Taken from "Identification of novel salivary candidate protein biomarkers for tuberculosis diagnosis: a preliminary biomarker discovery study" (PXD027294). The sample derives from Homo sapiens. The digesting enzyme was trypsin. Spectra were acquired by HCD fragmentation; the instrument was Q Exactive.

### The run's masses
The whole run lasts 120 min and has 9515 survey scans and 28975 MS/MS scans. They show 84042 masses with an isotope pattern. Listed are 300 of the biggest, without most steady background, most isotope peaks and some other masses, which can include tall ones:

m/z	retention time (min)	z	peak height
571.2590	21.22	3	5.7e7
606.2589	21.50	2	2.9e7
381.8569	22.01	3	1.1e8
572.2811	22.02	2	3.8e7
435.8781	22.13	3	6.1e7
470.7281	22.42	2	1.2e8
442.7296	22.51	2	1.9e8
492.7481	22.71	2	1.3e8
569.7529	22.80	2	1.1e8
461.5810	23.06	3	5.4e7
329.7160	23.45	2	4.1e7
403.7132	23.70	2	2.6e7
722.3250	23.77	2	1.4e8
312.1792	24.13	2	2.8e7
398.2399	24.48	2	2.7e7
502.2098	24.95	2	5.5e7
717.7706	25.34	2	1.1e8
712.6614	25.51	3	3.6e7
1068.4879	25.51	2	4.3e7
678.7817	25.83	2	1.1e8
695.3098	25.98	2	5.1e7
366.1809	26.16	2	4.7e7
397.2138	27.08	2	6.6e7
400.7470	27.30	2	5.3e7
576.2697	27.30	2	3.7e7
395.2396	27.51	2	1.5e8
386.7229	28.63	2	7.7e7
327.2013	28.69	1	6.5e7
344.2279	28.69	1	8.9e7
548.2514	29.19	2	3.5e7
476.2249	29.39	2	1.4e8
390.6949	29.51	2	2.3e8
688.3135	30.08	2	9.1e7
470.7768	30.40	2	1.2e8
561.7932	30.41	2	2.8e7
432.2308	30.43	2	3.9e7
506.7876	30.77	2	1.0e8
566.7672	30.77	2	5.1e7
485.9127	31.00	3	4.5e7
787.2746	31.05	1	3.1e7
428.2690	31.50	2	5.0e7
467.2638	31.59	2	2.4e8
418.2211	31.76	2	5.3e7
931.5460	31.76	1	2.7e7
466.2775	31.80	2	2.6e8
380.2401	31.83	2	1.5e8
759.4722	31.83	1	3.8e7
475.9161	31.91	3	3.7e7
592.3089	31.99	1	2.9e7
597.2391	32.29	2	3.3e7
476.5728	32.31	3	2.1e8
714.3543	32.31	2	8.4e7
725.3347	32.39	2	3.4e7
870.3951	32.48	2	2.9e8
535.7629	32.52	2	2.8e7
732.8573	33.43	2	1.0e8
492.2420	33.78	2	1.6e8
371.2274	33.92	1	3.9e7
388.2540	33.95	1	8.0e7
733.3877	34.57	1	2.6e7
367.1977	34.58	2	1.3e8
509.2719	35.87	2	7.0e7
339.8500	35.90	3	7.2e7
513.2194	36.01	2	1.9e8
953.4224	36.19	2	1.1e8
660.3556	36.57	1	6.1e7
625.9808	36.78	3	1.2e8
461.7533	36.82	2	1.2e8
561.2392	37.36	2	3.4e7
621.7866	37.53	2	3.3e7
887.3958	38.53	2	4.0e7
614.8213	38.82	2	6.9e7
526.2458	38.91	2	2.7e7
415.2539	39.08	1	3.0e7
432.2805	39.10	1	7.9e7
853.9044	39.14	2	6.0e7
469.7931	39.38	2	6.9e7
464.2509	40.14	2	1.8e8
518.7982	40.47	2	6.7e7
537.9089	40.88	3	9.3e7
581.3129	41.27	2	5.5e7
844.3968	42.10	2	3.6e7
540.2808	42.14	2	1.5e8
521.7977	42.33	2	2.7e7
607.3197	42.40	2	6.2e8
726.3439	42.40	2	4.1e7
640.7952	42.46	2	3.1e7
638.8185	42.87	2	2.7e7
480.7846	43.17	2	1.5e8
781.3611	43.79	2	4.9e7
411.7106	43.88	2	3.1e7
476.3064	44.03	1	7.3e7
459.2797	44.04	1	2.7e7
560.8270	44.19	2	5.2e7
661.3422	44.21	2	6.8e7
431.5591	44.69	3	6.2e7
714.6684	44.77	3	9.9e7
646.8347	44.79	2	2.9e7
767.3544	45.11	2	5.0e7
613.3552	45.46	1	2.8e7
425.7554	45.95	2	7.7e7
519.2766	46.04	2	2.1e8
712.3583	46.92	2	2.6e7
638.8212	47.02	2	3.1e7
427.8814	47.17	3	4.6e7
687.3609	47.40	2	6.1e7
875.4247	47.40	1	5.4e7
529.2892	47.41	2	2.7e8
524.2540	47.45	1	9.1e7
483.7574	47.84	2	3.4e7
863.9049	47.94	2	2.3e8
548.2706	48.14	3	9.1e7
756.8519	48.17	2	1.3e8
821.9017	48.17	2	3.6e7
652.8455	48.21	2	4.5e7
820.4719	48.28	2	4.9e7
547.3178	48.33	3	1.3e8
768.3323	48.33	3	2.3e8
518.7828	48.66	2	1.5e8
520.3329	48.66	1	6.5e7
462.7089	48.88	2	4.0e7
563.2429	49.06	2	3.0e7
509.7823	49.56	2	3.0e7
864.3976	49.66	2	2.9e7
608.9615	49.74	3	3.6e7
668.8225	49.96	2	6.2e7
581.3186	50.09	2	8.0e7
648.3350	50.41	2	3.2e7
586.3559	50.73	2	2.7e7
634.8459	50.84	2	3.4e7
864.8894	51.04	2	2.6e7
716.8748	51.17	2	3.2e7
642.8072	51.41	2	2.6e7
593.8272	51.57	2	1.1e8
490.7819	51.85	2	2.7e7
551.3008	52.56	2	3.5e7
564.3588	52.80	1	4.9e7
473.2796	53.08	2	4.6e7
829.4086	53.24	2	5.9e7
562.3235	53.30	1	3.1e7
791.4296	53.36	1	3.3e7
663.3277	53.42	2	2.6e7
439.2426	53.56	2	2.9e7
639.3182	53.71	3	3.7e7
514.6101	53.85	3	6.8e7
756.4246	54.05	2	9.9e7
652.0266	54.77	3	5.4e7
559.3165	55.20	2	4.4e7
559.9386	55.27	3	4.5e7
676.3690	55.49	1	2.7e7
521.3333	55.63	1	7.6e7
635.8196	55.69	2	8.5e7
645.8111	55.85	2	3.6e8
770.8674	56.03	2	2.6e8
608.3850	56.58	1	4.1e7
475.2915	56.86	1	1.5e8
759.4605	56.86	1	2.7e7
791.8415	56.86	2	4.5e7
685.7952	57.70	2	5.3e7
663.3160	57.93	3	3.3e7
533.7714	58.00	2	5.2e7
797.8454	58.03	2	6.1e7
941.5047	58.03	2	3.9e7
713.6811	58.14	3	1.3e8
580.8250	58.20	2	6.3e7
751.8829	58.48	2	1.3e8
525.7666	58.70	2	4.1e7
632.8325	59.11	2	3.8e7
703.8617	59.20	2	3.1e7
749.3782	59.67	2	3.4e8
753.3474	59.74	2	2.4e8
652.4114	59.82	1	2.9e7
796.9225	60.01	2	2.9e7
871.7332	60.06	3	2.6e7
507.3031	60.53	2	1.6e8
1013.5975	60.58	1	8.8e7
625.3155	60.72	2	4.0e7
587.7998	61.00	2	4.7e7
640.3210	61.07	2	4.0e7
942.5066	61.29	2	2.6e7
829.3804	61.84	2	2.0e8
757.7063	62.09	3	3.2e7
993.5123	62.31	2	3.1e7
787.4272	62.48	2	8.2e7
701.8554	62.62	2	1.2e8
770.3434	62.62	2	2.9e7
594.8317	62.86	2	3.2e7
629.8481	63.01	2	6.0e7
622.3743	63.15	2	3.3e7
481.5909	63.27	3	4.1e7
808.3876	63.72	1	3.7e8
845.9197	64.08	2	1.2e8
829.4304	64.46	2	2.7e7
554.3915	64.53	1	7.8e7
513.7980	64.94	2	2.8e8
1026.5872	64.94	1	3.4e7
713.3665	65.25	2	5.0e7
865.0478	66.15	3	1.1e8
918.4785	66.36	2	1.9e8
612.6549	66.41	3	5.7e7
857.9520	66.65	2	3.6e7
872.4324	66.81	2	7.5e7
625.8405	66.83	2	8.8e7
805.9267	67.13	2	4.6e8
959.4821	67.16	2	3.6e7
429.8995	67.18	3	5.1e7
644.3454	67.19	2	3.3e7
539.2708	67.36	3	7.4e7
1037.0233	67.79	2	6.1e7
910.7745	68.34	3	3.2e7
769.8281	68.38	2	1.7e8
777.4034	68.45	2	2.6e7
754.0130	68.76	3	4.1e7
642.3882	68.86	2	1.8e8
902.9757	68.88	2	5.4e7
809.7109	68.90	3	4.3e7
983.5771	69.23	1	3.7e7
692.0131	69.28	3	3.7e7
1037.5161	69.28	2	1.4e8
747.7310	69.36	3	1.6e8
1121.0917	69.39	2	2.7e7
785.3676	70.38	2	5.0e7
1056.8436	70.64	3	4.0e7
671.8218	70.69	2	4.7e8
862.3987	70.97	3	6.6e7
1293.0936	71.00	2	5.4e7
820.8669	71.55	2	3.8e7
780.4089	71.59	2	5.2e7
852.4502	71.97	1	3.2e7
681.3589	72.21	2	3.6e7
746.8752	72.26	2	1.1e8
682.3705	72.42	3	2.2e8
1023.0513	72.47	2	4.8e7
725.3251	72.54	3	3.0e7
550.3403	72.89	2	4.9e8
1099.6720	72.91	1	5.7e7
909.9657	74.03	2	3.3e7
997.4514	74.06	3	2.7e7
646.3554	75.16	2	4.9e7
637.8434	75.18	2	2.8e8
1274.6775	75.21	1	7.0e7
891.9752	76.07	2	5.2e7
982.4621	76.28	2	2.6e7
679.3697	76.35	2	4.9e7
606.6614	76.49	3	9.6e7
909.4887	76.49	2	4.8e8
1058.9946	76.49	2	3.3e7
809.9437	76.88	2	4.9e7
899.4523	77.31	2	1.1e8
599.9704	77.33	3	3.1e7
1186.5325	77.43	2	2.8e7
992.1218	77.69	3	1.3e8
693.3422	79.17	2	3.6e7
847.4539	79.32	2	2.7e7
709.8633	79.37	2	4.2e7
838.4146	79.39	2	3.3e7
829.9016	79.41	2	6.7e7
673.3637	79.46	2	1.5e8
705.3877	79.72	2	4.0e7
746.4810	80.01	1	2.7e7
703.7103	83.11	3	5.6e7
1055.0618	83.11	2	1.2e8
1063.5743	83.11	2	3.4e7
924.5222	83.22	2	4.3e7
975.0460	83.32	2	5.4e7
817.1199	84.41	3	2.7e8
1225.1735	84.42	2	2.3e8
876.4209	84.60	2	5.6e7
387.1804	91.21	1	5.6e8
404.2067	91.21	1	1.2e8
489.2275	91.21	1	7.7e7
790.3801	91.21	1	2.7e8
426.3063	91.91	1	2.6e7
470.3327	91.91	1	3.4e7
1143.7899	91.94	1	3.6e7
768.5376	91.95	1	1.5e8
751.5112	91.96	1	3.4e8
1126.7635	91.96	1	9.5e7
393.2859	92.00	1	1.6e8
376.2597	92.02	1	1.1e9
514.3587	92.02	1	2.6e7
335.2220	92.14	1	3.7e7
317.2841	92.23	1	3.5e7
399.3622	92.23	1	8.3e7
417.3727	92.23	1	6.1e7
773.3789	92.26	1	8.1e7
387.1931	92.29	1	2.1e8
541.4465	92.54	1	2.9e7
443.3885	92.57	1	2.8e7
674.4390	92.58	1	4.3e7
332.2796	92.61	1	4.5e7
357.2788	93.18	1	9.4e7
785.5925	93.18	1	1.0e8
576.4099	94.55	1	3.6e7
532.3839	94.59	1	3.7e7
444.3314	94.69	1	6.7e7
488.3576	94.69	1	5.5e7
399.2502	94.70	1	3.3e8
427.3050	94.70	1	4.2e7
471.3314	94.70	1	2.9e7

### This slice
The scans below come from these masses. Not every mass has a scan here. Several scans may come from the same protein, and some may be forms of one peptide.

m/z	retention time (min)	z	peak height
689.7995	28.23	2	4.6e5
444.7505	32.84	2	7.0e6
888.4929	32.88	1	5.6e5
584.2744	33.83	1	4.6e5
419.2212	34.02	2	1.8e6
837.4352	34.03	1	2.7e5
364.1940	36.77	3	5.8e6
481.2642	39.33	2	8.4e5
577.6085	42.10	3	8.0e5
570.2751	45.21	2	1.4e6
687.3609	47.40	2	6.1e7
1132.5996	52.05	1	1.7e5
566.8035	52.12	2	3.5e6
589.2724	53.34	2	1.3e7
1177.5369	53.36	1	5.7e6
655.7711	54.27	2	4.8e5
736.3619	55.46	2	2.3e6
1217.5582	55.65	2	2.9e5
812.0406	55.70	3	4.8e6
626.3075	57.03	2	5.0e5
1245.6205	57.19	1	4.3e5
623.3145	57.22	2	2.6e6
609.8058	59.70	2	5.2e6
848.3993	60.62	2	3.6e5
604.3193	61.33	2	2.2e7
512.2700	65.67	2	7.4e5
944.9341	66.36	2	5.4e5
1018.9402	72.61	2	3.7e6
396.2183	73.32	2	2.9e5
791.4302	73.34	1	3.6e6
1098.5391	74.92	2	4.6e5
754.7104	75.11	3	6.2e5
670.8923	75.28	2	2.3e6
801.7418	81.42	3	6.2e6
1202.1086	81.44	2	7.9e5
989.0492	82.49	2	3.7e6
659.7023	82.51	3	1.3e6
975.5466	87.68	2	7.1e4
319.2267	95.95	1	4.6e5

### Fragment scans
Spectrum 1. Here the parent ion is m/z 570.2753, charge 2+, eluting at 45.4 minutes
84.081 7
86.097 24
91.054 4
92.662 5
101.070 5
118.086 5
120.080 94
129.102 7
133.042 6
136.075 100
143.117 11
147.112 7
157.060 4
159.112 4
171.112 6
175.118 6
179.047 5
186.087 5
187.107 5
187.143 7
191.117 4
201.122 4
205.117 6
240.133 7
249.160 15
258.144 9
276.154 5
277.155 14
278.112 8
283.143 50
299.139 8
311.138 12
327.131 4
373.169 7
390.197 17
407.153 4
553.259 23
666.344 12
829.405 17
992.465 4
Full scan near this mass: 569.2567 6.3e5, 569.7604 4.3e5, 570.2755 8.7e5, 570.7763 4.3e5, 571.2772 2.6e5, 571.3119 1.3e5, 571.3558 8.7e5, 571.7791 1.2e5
Likeliest peptide: FYYIYNEK (0.99)
Protein: Complement C3 (C3, P01024)
Peak identities: y1 at 147.112, y2 at 276.154, y3 at 390.197, y4 at 553.259, y5 at 666.344, y6 at 829.405, y7 at 992.465, b2 at 311.138, y1-H2O at 129.102, y2-H2O at 258.144, y3-NH3 at 373.169, a2 at 283.143, int(YI-CO) at 249.160, int(YI) at 277.155, int(YN) at 278.112, int(YY-CO) at 299.139, int(YY) at 327.131, int(YNE) at 407.153, Imm-K-NH3 at 84.081, Imm-L/I at 86.097, Imm-F at 120.080, Imm-Y at 136.075

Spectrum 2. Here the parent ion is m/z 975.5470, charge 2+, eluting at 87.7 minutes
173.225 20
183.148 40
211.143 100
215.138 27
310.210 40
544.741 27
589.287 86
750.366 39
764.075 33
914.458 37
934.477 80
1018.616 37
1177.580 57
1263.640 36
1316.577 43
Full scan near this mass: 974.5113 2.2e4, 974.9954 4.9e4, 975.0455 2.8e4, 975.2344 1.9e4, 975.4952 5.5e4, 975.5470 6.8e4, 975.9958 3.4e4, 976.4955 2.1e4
Likeliest peptide: LPVEEAYKRGLVGIEFK as its M+2 isotope (0.40)
Protein: Desmoplakin (DSP, P15924), if the peptide is right
Peak identities: y9 at 1018.616, b2 at 211.143, b3 at 310.210, a2 at 183.148

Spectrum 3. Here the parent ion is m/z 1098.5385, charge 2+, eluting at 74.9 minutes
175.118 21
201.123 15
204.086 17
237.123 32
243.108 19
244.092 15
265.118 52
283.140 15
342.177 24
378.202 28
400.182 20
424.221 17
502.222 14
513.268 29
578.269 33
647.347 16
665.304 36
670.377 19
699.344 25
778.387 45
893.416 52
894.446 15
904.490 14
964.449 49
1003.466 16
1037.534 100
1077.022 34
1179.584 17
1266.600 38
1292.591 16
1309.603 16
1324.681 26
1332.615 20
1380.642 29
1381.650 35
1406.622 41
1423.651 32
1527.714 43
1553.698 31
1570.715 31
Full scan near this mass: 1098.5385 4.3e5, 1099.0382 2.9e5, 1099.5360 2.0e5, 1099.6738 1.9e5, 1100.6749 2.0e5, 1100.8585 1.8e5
Likeliest peptide: LGVQDLFNSSK[+43.0058]ADLSGMSGAR (0.55)
Protein: Leukocyte elastase inhibitor (SERPINB1, P30740), if the peptide is right
Peak identities: y1 at 175.118, y6 at 578.269, y7 at 665.304, y8 at 778.387, y9 at 893.416, y10 at 964.449, y13 at 1309.603, y14 at 1423.651, y15 at 1570.715, b5 at 513.268, y13-NH3 at 1292.591, y14-NH3 at 1406.622, y15-NH3 at 1553.698, int(GVQD) at 400.182

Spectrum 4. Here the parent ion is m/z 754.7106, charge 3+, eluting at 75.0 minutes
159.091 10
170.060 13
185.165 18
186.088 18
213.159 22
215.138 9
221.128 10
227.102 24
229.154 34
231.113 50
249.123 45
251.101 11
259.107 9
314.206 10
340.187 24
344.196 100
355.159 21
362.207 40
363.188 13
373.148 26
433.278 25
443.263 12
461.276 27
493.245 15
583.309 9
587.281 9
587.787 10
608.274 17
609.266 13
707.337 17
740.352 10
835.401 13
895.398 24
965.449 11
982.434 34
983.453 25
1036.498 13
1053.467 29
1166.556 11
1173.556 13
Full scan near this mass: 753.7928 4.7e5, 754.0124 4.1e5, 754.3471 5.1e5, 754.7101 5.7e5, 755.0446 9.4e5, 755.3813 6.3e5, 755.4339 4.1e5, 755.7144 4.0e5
Likeliest peptide: GQTEGK[+43.0058]IPELLASGMVDNMTK (0.40)
Protein: Leukocyte elastase inhibitor (SERPINB1, P30740), if the peptide is right
Peak identities: y4 at 493.245, y5 at 608.274, y6 at 707.337, y8 at 895.398, y9 at 982.434, y10 at 1053.467, y11 at 1166.556, b2 at 186.088, b7-NH3 at 740.352, int(IPE) at 340.187

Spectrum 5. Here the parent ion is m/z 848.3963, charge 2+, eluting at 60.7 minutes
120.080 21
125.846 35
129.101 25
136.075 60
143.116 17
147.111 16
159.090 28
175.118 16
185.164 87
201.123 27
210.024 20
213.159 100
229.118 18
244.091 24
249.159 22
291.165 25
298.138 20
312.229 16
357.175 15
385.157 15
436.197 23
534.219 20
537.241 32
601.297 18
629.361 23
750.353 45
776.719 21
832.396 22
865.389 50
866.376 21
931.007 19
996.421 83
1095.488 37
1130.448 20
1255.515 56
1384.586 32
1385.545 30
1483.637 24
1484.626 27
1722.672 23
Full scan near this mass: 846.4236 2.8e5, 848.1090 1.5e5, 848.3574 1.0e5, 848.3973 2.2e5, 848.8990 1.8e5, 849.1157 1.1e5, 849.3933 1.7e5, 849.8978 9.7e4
Likeliest peptide: LVVEC[+57.0215]VMN[+0.9840]NVTC[+57.0215]TR (0.98)
Protein: Fatty acid-binding protein 5 (FABP5, Q01469)
Peak identities: y1 at 175.118, y3 at 436.197, y4 at 537.241, y6 at 750.353, y7 at 865.389, y8 at 996.421, y9 at 1095.488, y10 at 1255.515, y12 at 1483.637, b2 at 213.159, b3 at 312.229, b5 at 601.297, a2 at 185.164, int(VT) at 201.123, int(VE) at 229.118

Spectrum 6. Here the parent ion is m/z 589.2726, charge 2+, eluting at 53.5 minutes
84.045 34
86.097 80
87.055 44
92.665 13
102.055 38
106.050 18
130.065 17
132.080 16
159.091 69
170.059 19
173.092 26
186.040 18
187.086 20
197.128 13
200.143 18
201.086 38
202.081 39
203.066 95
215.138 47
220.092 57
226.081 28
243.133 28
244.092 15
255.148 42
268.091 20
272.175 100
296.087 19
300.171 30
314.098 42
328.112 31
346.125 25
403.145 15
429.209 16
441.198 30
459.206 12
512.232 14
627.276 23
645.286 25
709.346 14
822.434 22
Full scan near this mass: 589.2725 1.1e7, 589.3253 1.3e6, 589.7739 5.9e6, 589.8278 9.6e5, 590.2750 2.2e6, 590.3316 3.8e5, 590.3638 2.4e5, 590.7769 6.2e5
Likeliest peptide: WIEDTIAENS (0.99)
Protein: Kallikrein-1 (KLK1, P06870)
Peak identities: y1 at 106.050, y2 at 220.092, b2 at 300.171, b3 at 429.209, b5 at 645.286, y2-H2O at 202.081, y2-NH3 at 203.066, y4-NH3 at 403.145, b5-H2O at 627.276, a2 at 272.175, int(AE-CO) at 173.092, int(TI-H2O) at 197.128, int(AE) at 201.086, int(TI) at 215.138, int(EN-H2O) at 226.081, int(IE) at 243.133, int(EN) at 244.092, int(EDT-H2O) at 328.112, int(EDT) at 346.125, int(IEDT) at 459.206, Imm-E-H2O at 84.045, Imm-L/I at 86.097, Imm-N at 87.055, Imm-E at 102.055, Imm-W at 159.091

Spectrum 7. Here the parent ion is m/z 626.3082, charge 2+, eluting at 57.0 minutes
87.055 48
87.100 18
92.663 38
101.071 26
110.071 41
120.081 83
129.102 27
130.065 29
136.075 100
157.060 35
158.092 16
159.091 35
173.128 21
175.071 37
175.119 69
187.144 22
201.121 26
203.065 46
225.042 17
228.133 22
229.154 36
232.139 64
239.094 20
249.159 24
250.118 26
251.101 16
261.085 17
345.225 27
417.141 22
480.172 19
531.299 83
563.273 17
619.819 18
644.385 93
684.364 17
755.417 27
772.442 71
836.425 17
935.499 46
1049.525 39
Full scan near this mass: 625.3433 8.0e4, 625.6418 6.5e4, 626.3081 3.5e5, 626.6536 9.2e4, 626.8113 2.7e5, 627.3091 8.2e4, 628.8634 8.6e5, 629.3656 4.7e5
Likeliest peptide: SDNYQLWLGR (0.99)
Protein: Kallikrein-1 (KLK1, P06870)
Peak identities: y1 at 175.119, y2 at 232.139, y3 at 345.225, y4 at 531.299, y5 at 644.385, y6 at 772.442, y7 at 935.499, b2 at 203.065, b4 at 480.172, y1-NH3 at 158.092, y6-NH3 at 755.417, a2 at 175.071, Imm-N at 87.055, Imm-Q at 101.071, Imm-Y at 136.075, Imm-W at 159.091

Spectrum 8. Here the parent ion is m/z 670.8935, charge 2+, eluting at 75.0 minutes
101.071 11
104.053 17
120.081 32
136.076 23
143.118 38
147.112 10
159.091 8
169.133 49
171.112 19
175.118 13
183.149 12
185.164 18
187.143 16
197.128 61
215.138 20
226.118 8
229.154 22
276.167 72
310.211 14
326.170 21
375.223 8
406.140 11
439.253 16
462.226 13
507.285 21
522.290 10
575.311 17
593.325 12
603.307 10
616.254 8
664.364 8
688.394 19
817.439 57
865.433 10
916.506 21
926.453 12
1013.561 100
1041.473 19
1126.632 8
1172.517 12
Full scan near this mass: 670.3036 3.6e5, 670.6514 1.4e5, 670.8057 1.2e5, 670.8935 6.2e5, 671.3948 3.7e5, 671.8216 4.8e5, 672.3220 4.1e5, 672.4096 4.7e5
Likeliest peptide: LTLPVELLADTR (0.99)
Protein: BPI fold-containing family B member 2 (BPIFB2, Q8N4F0)
Peak identities: y1 at 175.118, y2 at 276.167, y4 at 462.226, y5 at 575.311, y6 at 688.394, y7 at 817.439, y8 at 916.506, y9 at 1013.561, y9 2+ at 507.285, y10 at 1126.632, b2 at 215.138, b2-H2O at 197.128, b3-H2O at 310.211, a2 at 187.143, int(PVE) at 326.170, int(LPVE) at 439.253

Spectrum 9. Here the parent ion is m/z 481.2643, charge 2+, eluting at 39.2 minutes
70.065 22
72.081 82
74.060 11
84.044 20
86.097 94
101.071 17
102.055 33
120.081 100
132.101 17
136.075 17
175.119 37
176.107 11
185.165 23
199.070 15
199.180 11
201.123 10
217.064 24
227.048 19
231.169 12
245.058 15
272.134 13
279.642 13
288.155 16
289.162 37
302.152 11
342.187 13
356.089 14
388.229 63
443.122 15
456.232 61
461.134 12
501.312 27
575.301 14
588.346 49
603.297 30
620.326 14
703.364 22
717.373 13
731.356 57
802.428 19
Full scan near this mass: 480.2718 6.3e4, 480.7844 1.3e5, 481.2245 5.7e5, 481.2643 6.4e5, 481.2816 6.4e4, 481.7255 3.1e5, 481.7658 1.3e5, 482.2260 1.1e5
Likeliest peptide: RGQNFQVL (0.95)
Protein: Protein-glutamine gamma-glutamyltransferase E (TGM3, Q08188)
Peak identities: y1 at 132.101, y2 at 231.169, b3 at 342.187, b4 at 456.232, b5 at 603.297, b5 2+ at 302.152, b6 at 731.356, a5 at 575.301, a6 at 703.364, Imm-V at 72.081, Imm-Q-NH3 at 84.044, Imm-L/I at 86.097, Imm-Q at 101.071, Imm-F at 120.081

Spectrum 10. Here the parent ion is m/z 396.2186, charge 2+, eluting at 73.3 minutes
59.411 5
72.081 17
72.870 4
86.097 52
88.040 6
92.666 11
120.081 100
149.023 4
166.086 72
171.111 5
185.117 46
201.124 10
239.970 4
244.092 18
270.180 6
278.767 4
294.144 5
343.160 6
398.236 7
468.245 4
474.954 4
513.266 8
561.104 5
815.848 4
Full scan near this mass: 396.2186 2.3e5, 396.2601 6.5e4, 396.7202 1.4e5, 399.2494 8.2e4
Likeliest peptide: LGVQDLF (0.95)
Protein: Leukocyte elastase inhibitor (SERPINB1, P30740)
Peak identities: y1 at 166.086, b2 at 171.111, b3 at 270.180, b4 at 398.236, b5 at 513.266, int(QD) at 244.092, int(VQD) at 343.160, Imm-V at 72.081, Imm-L/I at 86.097, Imm-D at 88.040, Imm-F at 120.081

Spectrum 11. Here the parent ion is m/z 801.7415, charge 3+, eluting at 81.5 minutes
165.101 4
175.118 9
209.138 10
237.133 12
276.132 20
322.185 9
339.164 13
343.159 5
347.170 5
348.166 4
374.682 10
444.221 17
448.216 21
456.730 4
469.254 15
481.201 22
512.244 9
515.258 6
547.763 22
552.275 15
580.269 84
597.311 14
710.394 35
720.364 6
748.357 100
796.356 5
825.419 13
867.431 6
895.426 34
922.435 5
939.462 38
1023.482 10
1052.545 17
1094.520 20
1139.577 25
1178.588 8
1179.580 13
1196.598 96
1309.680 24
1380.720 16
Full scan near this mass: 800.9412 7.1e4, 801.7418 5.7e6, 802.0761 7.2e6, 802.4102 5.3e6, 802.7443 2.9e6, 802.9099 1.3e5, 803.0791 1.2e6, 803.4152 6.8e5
Likeliest peptide: HVEDVPAFQALGSLNDLQFFR (0.99)
Protein: Zinc-alpha-2-glycoprotein (AZGP1, P25311)
Peak identities: y1 at 175.118, y2 at 322.185, y3 at 469.254, y4 at 597.311, y5 at 710.394, y6 at 825.419, y7 at 939.462, y8 at 1052.545, y9 at 1139.577, y10 at 1196.598, y11 at 1309.680, y12 at 1380.720, b2 at 237.133, b4 at 481.201, b5 at 580.269, b6 2+ at 339.164, b7 at 748.357, b7 2+ at 374.682, b8 at 895.426, b8 2+ at 448.216, b9 at 1023.482, b9 2+ at 512.244, b10 at 1094.520, b10 2+ at 547.763, y7-NH3 at 922.435, y10-H2O at 1178.588, y10-NH3 at 1179.580, b3-H2O at 348.166, a2 at 209.138, a5 at 552.275, a7 at 720.364, a8 at 867.431, int(FQ) at 276.132, int(LND) at 343.159, int(AFQ) at 347.170, int(PAFQ) at 444.221, int(PAFQA) at 515.258

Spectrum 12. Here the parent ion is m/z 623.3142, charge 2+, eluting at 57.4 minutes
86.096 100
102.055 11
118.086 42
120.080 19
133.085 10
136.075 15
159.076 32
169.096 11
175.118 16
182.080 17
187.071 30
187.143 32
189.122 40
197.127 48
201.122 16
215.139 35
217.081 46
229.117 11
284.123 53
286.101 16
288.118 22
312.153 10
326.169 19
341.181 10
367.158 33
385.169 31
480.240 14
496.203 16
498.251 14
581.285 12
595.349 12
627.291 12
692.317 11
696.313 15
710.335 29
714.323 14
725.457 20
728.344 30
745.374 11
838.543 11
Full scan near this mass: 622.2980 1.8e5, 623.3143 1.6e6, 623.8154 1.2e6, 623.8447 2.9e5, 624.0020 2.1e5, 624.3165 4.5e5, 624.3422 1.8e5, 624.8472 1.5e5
Likeliest peptide: LTEPADTITDAV (0.90)
Protein: Kallikrein-1 (KLK1, P06870)
Peak identities: y1 at 118.086, y2 at 189.122, b2 at 215.139, b6 at 627.291, b7 at 728.344, b2-H2O at 197.127, b3-H2O at 326.169, b7-H2O at 710.335, a2 at 187.143, int(AD-CO) at 159.076, int(PA) at 169.096, int(AD) at 187.071, int(DT) at 217.081, int(PAD) at 284.123, int(ADT) at 288.118, int(PADT) at 385.169, int(PADTI) at 498.251, Imm-L/I at 86.096, Imm-E at 102.055

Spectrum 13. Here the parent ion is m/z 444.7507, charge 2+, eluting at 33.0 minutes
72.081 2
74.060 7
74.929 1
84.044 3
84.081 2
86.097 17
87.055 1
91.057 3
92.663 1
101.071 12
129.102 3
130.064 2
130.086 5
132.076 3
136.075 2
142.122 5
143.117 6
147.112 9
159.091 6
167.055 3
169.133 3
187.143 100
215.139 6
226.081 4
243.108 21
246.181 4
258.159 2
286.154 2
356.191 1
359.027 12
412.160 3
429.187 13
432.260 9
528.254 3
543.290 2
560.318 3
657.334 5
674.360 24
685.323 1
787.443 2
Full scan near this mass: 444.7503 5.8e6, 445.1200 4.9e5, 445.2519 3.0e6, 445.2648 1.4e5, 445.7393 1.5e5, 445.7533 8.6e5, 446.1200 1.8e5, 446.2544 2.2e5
Likeliest peptide: TINQWVK (0.99)
Protein: Leukocyte elastase inhibitor (SERPINB1, P30740)
Peak identities: y1 at 147.112, y2 at 246.181, y3 at 432.260, y4 at 560.318, y5 at 674.360, y6 at 787.443, b2 at 215.139, y1-H2O at 129.102, y1-NH3 at 130.086, y4-NH3 at 543.290, y5-NH3 at 657.334, a1 at 74.060, a2 at 187.143, int(NQ) at 243.108, int(WV-CO) at 258.159, int(WV) at 286.154, int(INQ) at 356.191, int(NQW) at 429.187, int(NQWV) at 528.254, Imm-V at 72.081, Imm-Q-NH3 at 84.044, Imm-K-NH3 at 84.081, Imm-L/I at 86.097, Imm-N at 87.055, Imm-Q at 101.071, Imm-W at 159.091

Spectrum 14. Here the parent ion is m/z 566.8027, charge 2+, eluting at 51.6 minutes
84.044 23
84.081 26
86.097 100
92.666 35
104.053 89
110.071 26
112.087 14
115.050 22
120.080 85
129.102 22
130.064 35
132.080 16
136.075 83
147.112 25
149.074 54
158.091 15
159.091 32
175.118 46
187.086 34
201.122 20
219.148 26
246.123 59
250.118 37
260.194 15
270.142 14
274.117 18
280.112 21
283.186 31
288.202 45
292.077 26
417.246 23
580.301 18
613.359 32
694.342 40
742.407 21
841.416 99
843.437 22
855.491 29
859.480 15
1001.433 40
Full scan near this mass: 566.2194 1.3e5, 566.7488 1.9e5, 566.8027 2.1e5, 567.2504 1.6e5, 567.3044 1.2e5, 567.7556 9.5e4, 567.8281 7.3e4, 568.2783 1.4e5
Likeliest peptide: NYLEPVELR (0.99)
Protein: Neutrophil cytosol factor 2 (NCF2, P19878)
Peak identities: y1 at 175.118, y2 at 288.202, y3 at 417.246, y5 at 613.359, y6 at 742.407, y7 at 855.491, y1-NH3 at 158.091, a2 at 250.118, Imm-E-H2O at 84.044, Imm-L/I at 86.097, Imm-R-NH3 at 112.087, Imm-Y at 136.075

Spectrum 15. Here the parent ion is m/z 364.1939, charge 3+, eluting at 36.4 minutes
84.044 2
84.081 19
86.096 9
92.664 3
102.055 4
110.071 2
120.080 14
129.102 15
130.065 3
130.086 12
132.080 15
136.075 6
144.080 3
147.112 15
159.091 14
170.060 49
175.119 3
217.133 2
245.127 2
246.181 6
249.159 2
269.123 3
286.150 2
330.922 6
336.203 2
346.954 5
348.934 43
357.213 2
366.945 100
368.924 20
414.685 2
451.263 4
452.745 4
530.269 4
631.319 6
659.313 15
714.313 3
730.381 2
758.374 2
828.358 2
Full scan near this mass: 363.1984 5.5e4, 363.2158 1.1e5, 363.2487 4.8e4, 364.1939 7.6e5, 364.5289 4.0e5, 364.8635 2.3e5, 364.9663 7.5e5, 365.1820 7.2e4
Likeliest peptide: MLREEKER (0.90)
Protein: Nucleoprotein TPR (TPR, P12270)
Peak identities: y1 at 175.119, b2 at 245.127, b4 at 530.269, b5 at 659.313, y2-H2O at 286.150, a2 at 217.133, a5 at 631.319, Imm-E-H2O at 84.044, Imm-K-NH3 at 84.081, Imm-L/I at 86.096, Imm-E at 102.055

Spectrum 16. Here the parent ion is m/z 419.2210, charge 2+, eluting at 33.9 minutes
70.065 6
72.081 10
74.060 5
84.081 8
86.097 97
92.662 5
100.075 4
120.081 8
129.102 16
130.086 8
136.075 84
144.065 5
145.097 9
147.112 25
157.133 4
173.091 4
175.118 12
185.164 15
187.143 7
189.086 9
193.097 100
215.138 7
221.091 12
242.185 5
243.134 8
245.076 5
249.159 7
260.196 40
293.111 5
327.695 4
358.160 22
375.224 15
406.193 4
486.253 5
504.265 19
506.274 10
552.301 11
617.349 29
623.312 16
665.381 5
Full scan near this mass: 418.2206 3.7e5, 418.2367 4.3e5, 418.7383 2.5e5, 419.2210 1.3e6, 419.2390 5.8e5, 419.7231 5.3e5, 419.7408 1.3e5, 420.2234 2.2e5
Likeliest peptide: GYIEDLK (0.99)
Protein: Leukocyte elastase inhibitor (SERPINB1, P30740) (or a close relative)
Peak identities: y1 at 147.112, y2 at 260.196, y3 at 375.224, y4 at 504.265, y5 at 617.349, b2 at 221.091, y1-H2O at 129.102, y1-NH3 at 130.086, y2-H2O at 242.185, y4-H2O at 486.253, a2 at 193.097, int(IE-CO) at 215.138, int(IE) at 243.134, int(ED) at 245.076, int(IED) at 358.160, int(YIE) at 406.193, Imm-K-NH3 at 84.081, Imm-L/I at 86.097, Imm-Y at 136.075

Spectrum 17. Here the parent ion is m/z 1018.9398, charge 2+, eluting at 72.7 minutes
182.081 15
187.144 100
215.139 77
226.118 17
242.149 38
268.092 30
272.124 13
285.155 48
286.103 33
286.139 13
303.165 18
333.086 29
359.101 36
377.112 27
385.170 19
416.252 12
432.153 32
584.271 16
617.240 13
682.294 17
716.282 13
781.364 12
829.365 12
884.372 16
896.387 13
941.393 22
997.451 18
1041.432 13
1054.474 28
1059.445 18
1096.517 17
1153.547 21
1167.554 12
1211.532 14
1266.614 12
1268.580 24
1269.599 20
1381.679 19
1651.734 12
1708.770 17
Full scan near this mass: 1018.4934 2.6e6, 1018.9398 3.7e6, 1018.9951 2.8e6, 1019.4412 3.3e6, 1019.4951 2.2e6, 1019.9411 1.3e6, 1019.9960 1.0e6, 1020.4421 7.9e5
Likeliest peptide: DTC[+57.0215]VGDSGGPLMC[+57.0215]DGVLQGV (0.60)
Protein: Kallikrein-1 (KLK1, P06870), if the peptide is right
Peak identities: y3 at 303.165, y4 at 416.252, b3 at 377.112, b11 at 1059.445, y3-H2O at 285.155, y3-NH3 at 286.139, b3-H2O at 359.101, b11-H2O at 1041.432

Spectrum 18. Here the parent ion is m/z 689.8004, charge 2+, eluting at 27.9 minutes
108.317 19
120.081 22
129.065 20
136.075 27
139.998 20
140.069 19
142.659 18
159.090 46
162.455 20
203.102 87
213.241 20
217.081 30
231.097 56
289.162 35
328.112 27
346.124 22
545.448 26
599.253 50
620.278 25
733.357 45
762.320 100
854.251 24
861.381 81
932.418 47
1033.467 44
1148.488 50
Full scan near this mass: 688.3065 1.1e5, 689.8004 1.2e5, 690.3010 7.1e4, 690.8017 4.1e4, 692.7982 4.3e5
Likeliest peptide: TEDTAVYYC[+57.0215]TR (0.99)
Protein: Immunoglobulin heavy variable 3-49 (IGHV3-49, A0A0A0MS15) (or a close relative)
Peak identities: y4 at 599.253, y5 at 762.320, y6 at 861.381, y7 at 932.418, y8 at 1033.467, y9 at 1148.488, b2 at 231.097, b3 at 346.124, b3-H2O at 328.112, a2 at 203.102, int(DT) at 217.081, Imm-Y at 136.075

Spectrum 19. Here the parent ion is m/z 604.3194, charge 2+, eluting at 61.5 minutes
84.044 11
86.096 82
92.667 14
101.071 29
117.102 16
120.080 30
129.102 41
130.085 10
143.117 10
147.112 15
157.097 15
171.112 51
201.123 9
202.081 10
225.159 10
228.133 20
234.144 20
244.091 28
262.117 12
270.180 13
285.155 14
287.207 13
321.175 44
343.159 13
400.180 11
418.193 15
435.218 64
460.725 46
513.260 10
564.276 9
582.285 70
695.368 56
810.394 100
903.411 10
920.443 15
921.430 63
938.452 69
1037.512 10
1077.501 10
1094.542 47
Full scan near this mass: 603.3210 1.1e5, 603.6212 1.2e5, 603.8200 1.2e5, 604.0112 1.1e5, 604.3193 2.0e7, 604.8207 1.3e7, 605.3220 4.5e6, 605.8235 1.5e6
Relative to scan 10, this peptide measures about 416.20 Da heavier. The peaks in common include that scan's b2, b3 and b5. Shifted by that mass: scan 10's y1 to 582.285 (y5 here).
Likeliest peptide: LGVQDLFNSSK (0.99)
Protein: Leukocyte elastase inhibitor (SERPINB1, P30740)
Peak identities: y1 at 147.112, y2 at 234.144, y3 at 321.175, y4 at 435.218, y5 at 582.285, y6 at 695.368, y7 at 810.394, y8 at 938.452, y9 at 1037.512, y10 at 1094.542, b2 at 171.112, b3 at 270.180, b5 at 513.260, y1-H2O at 129.102, y1-NH3 at 130.085, y4-NH3 at 418.193, y5-H2O at 564.276, y8-H2O at 920.443, y8-NH3 at 921.430, y8-H2O 2+ at 460.725, a2 at 143.117, int(GV) at 157.097, int(NS) at 202.081, int(VQ) at 228.133, int(QD) at 244.091, int(FN) at 262.117, int(GVQ) at 285.155, int(VQD) at 343.159, int(GVQD) at 400.180, Imm-Q-NH3 at 84.044, Imm-L/I at 86.096, Imm-Q at 101.071, Imm-F at 120.080

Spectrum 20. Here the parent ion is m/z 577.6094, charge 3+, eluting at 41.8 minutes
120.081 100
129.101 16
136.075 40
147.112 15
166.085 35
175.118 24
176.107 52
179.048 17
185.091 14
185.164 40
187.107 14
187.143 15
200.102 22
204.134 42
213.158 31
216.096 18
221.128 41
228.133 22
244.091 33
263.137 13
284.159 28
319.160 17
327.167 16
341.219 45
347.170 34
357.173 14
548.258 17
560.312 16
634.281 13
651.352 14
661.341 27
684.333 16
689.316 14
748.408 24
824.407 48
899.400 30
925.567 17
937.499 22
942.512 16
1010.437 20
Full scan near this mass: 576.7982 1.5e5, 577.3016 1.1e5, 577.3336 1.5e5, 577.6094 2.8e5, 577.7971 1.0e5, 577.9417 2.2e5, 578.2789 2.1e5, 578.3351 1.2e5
Likeliest peptide: FTDGALVQHQEWDGK (0.90)
Protein: Fatty acid-binding protein 5 (FABP5, Q01469) (or a close relative)
Peak identities: y1 at 147.112, y2 at 204.134, y3 at 319.160, y5 at 634.281, y7 at 899.400, y12 2+ at 684.333, y1-H2O at 129.101, y2-NH3 at 187.107, y8-NH3 at 1010.437, a2 at 221.128, int(DGA) at 244.091, int(LVQ) at 341.219, int(DGAL) at 357.173, Imm-F at 120.081

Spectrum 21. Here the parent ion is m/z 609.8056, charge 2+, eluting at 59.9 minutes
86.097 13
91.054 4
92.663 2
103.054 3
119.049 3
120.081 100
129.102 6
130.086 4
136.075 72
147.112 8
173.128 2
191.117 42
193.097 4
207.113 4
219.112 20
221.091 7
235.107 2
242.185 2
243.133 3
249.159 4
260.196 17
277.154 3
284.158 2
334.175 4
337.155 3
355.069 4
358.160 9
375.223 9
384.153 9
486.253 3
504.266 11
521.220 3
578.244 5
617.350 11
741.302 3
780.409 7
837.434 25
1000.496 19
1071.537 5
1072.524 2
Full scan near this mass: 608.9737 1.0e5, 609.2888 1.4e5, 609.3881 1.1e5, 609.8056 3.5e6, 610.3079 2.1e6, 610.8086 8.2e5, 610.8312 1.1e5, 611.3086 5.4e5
Compared with scan 16, the neutral mass is about 381.17 Da heavier. The peaks in common include that scan's y1, y2, y3, y4 and y5.
Likeliest peptide: FAYGYIEDLK (0.99)
Protein: Leukocyte elastase inhibitor (SERPINB1, P30740)
Peak identities: y1 at 147.112, y2 at 260.196, y3 at 375.223, y4 at 504.266, y5 at 617.350, y6 at 780.409, y7 at 837.434, y8 at 1000.496, y9 at 1071.537, b2 at 219.112, y1-H2O at 129.102, y1-NH3 at 130.086, y2-H2O at 242.185, y4-H2O at 486.253, a2 at 191.117, int(YG-CO) at 193.097, int(AY-CO) at 207.113, int(YG) at 221.091, int(AY) at 235.107, int(IE) at 243.133, int(YI-CO) at 249.159, int(YI) at 277.154, int(GYI) at 334.175, int(IED) at 358.160, int(YGY) at 384.153, int(YIED) at 521.220, Imm-L/I at 86.097, Imm-F at 120.081, Imm-Y at 136.075

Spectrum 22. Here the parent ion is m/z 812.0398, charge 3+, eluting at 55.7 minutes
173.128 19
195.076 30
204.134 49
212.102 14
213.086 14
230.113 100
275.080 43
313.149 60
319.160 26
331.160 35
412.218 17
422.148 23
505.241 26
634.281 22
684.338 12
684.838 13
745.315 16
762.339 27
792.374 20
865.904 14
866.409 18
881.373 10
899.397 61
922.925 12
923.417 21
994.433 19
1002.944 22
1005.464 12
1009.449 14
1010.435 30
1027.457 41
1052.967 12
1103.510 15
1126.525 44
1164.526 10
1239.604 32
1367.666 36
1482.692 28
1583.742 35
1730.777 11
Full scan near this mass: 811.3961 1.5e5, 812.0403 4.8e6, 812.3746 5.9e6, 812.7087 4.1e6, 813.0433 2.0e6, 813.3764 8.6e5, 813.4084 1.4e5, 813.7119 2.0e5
Against scan 20, this peptide measures about 703.29 Da heavier. Recurring here: scan 20's y2, y3, y5, y7 and y12 2+.
Likeliest peptide: TQTVC[+57.0215]NFTDGALVQHQEWDGK (0.99)
Protein: Fatty acid-binding protein 5 (FABP5, Q01469) (or a close relative)
Peak identities: y2 at 204.134, y3 at 319.160, y4 at 505.241, y5 at 634.281, y6 at 762.339, y7 at 899.397, y8 at 1027.457, y9 at 1126.525, y10 at 1239.604, y12 at 1367.666, y12 2+ at 684.338, y13 at 1482.692, y14 at 1583.742, y14 2+ at 792.374, y15 2+ at 865.904, y16 2+ at 922.925, y17 2+ at 1002.944, b2 at 230.113, b3 at 331.160, y6-NH3 at 745.315, y8-H2O at 1009.449, y8-NH3 at 1010.435, y17-NH3 2+ at 994.433, b2-H2O at 212.102, b2-NH3 at 213.086, b3-H2O at 313.149, b4-H2O at 412.218, int(C[+57.0215]N) at 275.080, int(C[+57.0215]NF) at 422.148, y12 2+ iso1 at 684.838, y15 2+ iso1 at 866.409

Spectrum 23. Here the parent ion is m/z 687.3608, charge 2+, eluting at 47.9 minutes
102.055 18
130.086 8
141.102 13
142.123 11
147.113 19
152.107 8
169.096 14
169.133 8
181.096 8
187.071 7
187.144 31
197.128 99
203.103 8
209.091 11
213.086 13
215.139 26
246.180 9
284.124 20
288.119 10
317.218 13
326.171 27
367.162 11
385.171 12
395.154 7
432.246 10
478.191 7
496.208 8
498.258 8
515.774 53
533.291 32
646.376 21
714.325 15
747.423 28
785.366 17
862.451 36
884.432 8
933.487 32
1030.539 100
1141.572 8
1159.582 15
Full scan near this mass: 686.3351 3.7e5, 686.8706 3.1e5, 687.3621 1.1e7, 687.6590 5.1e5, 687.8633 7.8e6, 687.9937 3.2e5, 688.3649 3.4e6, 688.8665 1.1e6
Compared with scan 12, this peptide measures about 128.09 Da heavier. Shared peaks include scan 12's b2. Moved by the same mass: scan 12's y1 to 246.180 (y2 here), y2 to 317.218 (y3 here).
Likeliest peptide: LTEPADTITDAVK (0.99)
Protein: Kallikrein-1 (KLK1, P06870)
Peak identities: y1 at 147.113, y2 at 246.180, y3 at 317.218, y4 at 432.246, y5 at 533.291, y6 at 646.376, y7 at 747.423, y8 at 862.451, y9 at 933.487, y10 at 1030.539, y10 2+ at 515.774, y11 at 1159.582, b2 at 215.139, y1-NH3 at 130.086, y11-H2O at 1141.572, b2-H2O at 197.128, b3-H2O at 326.171, a2 at 187.144, int(PA-CO) at 141.102, int(PA) at 169.096, int(AD) at 187.071, int(PAD) at 284.124, int(ADT) at 288.119, int(PADT) at 385.171, int(PADTI) at 498.258, Imm-E at 102.055

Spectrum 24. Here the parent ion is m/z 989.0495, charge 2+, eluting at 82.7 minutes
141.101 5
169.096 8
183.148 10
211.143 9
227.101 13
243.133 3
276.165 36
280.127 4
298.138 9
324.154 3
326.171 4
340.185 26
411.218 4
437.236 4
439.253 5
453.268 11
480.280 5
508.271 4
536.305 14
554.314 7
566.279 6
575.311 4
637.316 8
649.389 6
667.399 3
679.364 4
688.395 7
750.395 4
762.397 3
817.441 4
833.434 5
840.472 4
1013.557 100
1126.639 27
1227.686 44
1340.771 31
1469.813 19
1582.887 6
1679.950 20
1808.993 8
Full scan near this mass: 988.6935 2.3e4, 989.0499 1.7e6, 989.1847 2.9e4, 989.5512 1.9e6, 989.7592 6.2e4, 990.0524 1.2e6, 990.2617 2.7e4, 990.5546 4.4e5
Against scan 8, the neutral mass is about 636.31 Da heavier. Recurring here: that scan's y2, y5, y6, y7, y9 and y10.
Likeliest peptide: APEPLELTLPVELLADTR (0.99)
Protein: BPI fold-containing family B member 2 (BPIFB2, Q8N4F0)
Peak identities: y2 at 276.165, y5 at 575.311, y6 at 688.395, y7 at 817.441, y9 at 1013.557, y10 at 1126.639, y11 at 1227.686, y12 at 1340.771, y13 at 1469.813, y14 at 1582.887, y15 at 1679.950, y15 2+ at 840.472, y16 at 1808.993, b2 at 169.096, b3 at 298.138, b5 at 508.271, b6 at 637.316, b7 at 750.395, b3-H2O at 280.127, b8-H2O at 833.434, a2 at 141.101, a5 at 480.280, int(PL-CO) at 183.148, int(PL) at 211.143, int(PE) at 227.101, int(LE) at 243.133, int(PEP) at 324.154, int(PVE) at 326.171, int(EPL) at 340.185, int(PEPL) at 437.236, int(LPVE) at 439.253, int(PLEL) at 453.268, int(PLELT) at 554.314, int(PEPLE) at 566.279, int(PLELTL) at 667.399, int(PEPLEL) at 679.364

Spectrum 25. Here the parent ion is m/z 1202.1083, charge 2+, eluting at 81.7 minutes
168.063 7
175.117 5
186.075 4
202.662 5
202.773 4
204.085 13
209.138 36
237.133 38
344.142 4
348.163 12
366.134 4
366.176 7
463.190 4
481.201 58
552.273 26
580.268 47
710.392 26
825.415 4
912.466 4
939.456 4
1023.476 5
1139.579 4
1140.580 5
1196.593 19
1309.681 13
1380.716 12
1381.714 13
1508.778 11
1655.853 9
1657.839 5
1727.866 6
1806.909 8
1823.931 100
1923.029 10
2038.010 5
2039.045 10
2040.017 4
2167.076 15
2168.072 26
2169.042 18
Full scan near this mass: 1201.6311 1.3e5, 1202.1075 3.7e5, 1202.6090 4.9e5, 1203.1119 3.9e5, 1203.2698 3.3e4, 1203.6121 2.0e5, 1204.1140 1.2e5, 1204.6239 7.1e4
Same neutral mass as scan 11, in a different charge state and at about the same time. Shared peaks include scan 11's y1, y5, y6, y7, y9, y10, y11 and y12.
Likeliest peptide: HVEDVPAFQALGSLNDLQFFR (0.99)
Protein: Zinc-alpha-2-glycoprotein (AZGP1, P25311)
Peak identities: y1 at 175.117, y5 at 710.392, y6 at 825.415, y7 at 939.456, y9 at 1139.579, y10 at 1196.593, y11 at 1309.681, y12 at 1380.716, y13 at 1508.778, y14 at 1655.853, y16 at 1823.931, y16 2+ at 912.466, y17 at 1923.029, y18 at 2038.010, y19 at 2167.076, b2 at 237.133, b3 at 366.176, b4 at 481.201, b5 at 580.268, b9 at 1023.476, b17 at 1806.909, b3-H2O at 348.163, b4-H2O at 463.190, a2 at 209.138, a5 at 552.273, int(VED) at 344.142, y9 iso1 at 1140.580, y12 iso1 at 1381.714, y19 iso1 at 2168.072

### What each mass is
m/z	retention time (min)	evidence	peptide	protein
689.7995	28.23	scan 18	TEDTAVYYC[+57.0215]TR	IGHV3-49 (or a close relative)
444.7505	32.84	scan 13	TINQWVK	SERPINB1
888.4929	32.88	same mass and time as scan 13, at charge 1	TINQWVK	SERPINB1
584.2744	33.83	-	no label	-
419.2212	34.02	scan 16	GYIEDLK	SERPINB1 (or a close relative)
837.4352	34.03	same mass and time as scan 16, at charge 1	GYIEDLK	SERPINB1 (or a close relative)
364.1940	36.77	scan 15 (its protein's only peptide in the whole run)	MLREEKER	TPR (rests on one peptide)
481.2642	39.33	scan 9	RGQNFQVL	TGM3
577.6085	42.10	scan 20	FTDGALVQHQEWDGK	FABP5 (or a close relative)
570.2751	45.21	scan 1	FYYIYNEK	C3
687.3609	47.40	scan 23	LTEPADTITDAVK	KLK1
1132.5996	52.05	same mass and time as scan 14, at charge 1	NYLEPVELR	NCF2
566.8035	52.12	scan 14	NYLEPVELR	NCF2
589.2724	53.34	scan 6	WIEDTIAENS	KLK1
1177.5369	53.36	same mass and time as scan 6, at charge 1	WIEDTIAENS	KLK1
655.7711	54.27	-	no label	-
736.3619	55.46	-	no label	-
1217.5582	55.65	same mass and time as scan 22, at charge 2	TQTVC[+57.0215]NFTDGALVQHQEWDGK	FABP5 (or a close relative)
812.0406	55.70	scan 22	TQTVC[+57.0215]NFTDGALVQHQEWDGK	FABP5 (or a close relative)
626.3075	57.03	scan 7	SDNYQLWLGR	KLK1
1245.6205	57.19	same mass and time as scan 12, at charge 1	LTEPADTITDAV	KLK1
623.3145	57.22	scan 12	LTEPADTITDAV	KLK1
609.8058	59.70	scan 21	FAYGYIEDLK	SERPINB1
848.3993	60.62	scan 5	LVVEC[+57.0215]VMN[+0.9840]NVTC[+57.0215]TR	FABP5
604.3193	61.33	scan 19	LGVQDLFNSSK	SERPINB1
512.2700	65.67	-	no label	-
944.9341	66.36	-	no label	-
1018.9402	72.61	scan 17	DTC[+57.0215]VGDSGGPLMC[+57.0215]DGVLQGV (uncertain)	KLK1, if the peptide is right
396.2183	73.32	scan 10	LGVQDLF	SERPINB1
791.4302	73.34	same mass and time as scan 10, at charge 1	LGVQDLF	SERPINB1
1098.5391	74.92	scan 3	LGVQDLFNSSK[+43.0058]ADLSGMSGAR (uncertain)	SERPINB1, if the peptide is right
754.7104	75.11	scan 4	GQTEGK[+43.0058]IPELLASGMVDNMTK (only a guess)	SERPINB1, if the peptide is right
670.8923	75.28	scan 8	LTLPVELLADTR	BPIFB2
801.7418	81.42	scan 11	HVEDVPAFQALGSLNDLQFFR	AZGP1
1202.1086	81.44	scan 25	HVEDVPAFQALGSLNDLQFFR	AZGP1
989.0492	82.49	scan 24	APEPLELTLPVELLADTR	BPIFB2
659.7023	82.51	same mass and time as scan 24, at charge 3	APEPLELTLPVELLADTR	BPIFB2
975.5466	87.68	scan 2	LPVEEAYKRGLVGIEFK as its M+2 isotope (only a guess)	DSP, if the peptide is right
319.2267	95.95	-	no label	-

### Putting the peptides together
- Scans 5, 20 and 22: 3 peptides of Fatty acid-binding protein 5 (FABP5, Q01469). These scans cover residues 83-103 and 116-129 of its 135 residues. 2 of the peptides could also come from a close relative.
- Scans 6, 7, 12 and 23: 4 peptides of Kallikrein-1 (KLK1, P06870). These scans cover residues 68-77, 126-138 and 253-262 of its 262 residues. Scan 17 may belong here too.
- Scans 8 and 24: 2 peptides of BPI fold-containing family B member 2 (BPIFB2, Q8N4F0). These scans cover residues 104-121 of its 458 residues.
- Scans 10, 13, 16, 19 and 21: 5 peptides of Leukocyte elastase inhibitor (SERPINB1, P30740). These scans cover residues 131-137, 204-213 and 291-301 of its 379 residues. 1 of the peptides could also come from a close relative. Scans 3 and 4 may belong here too.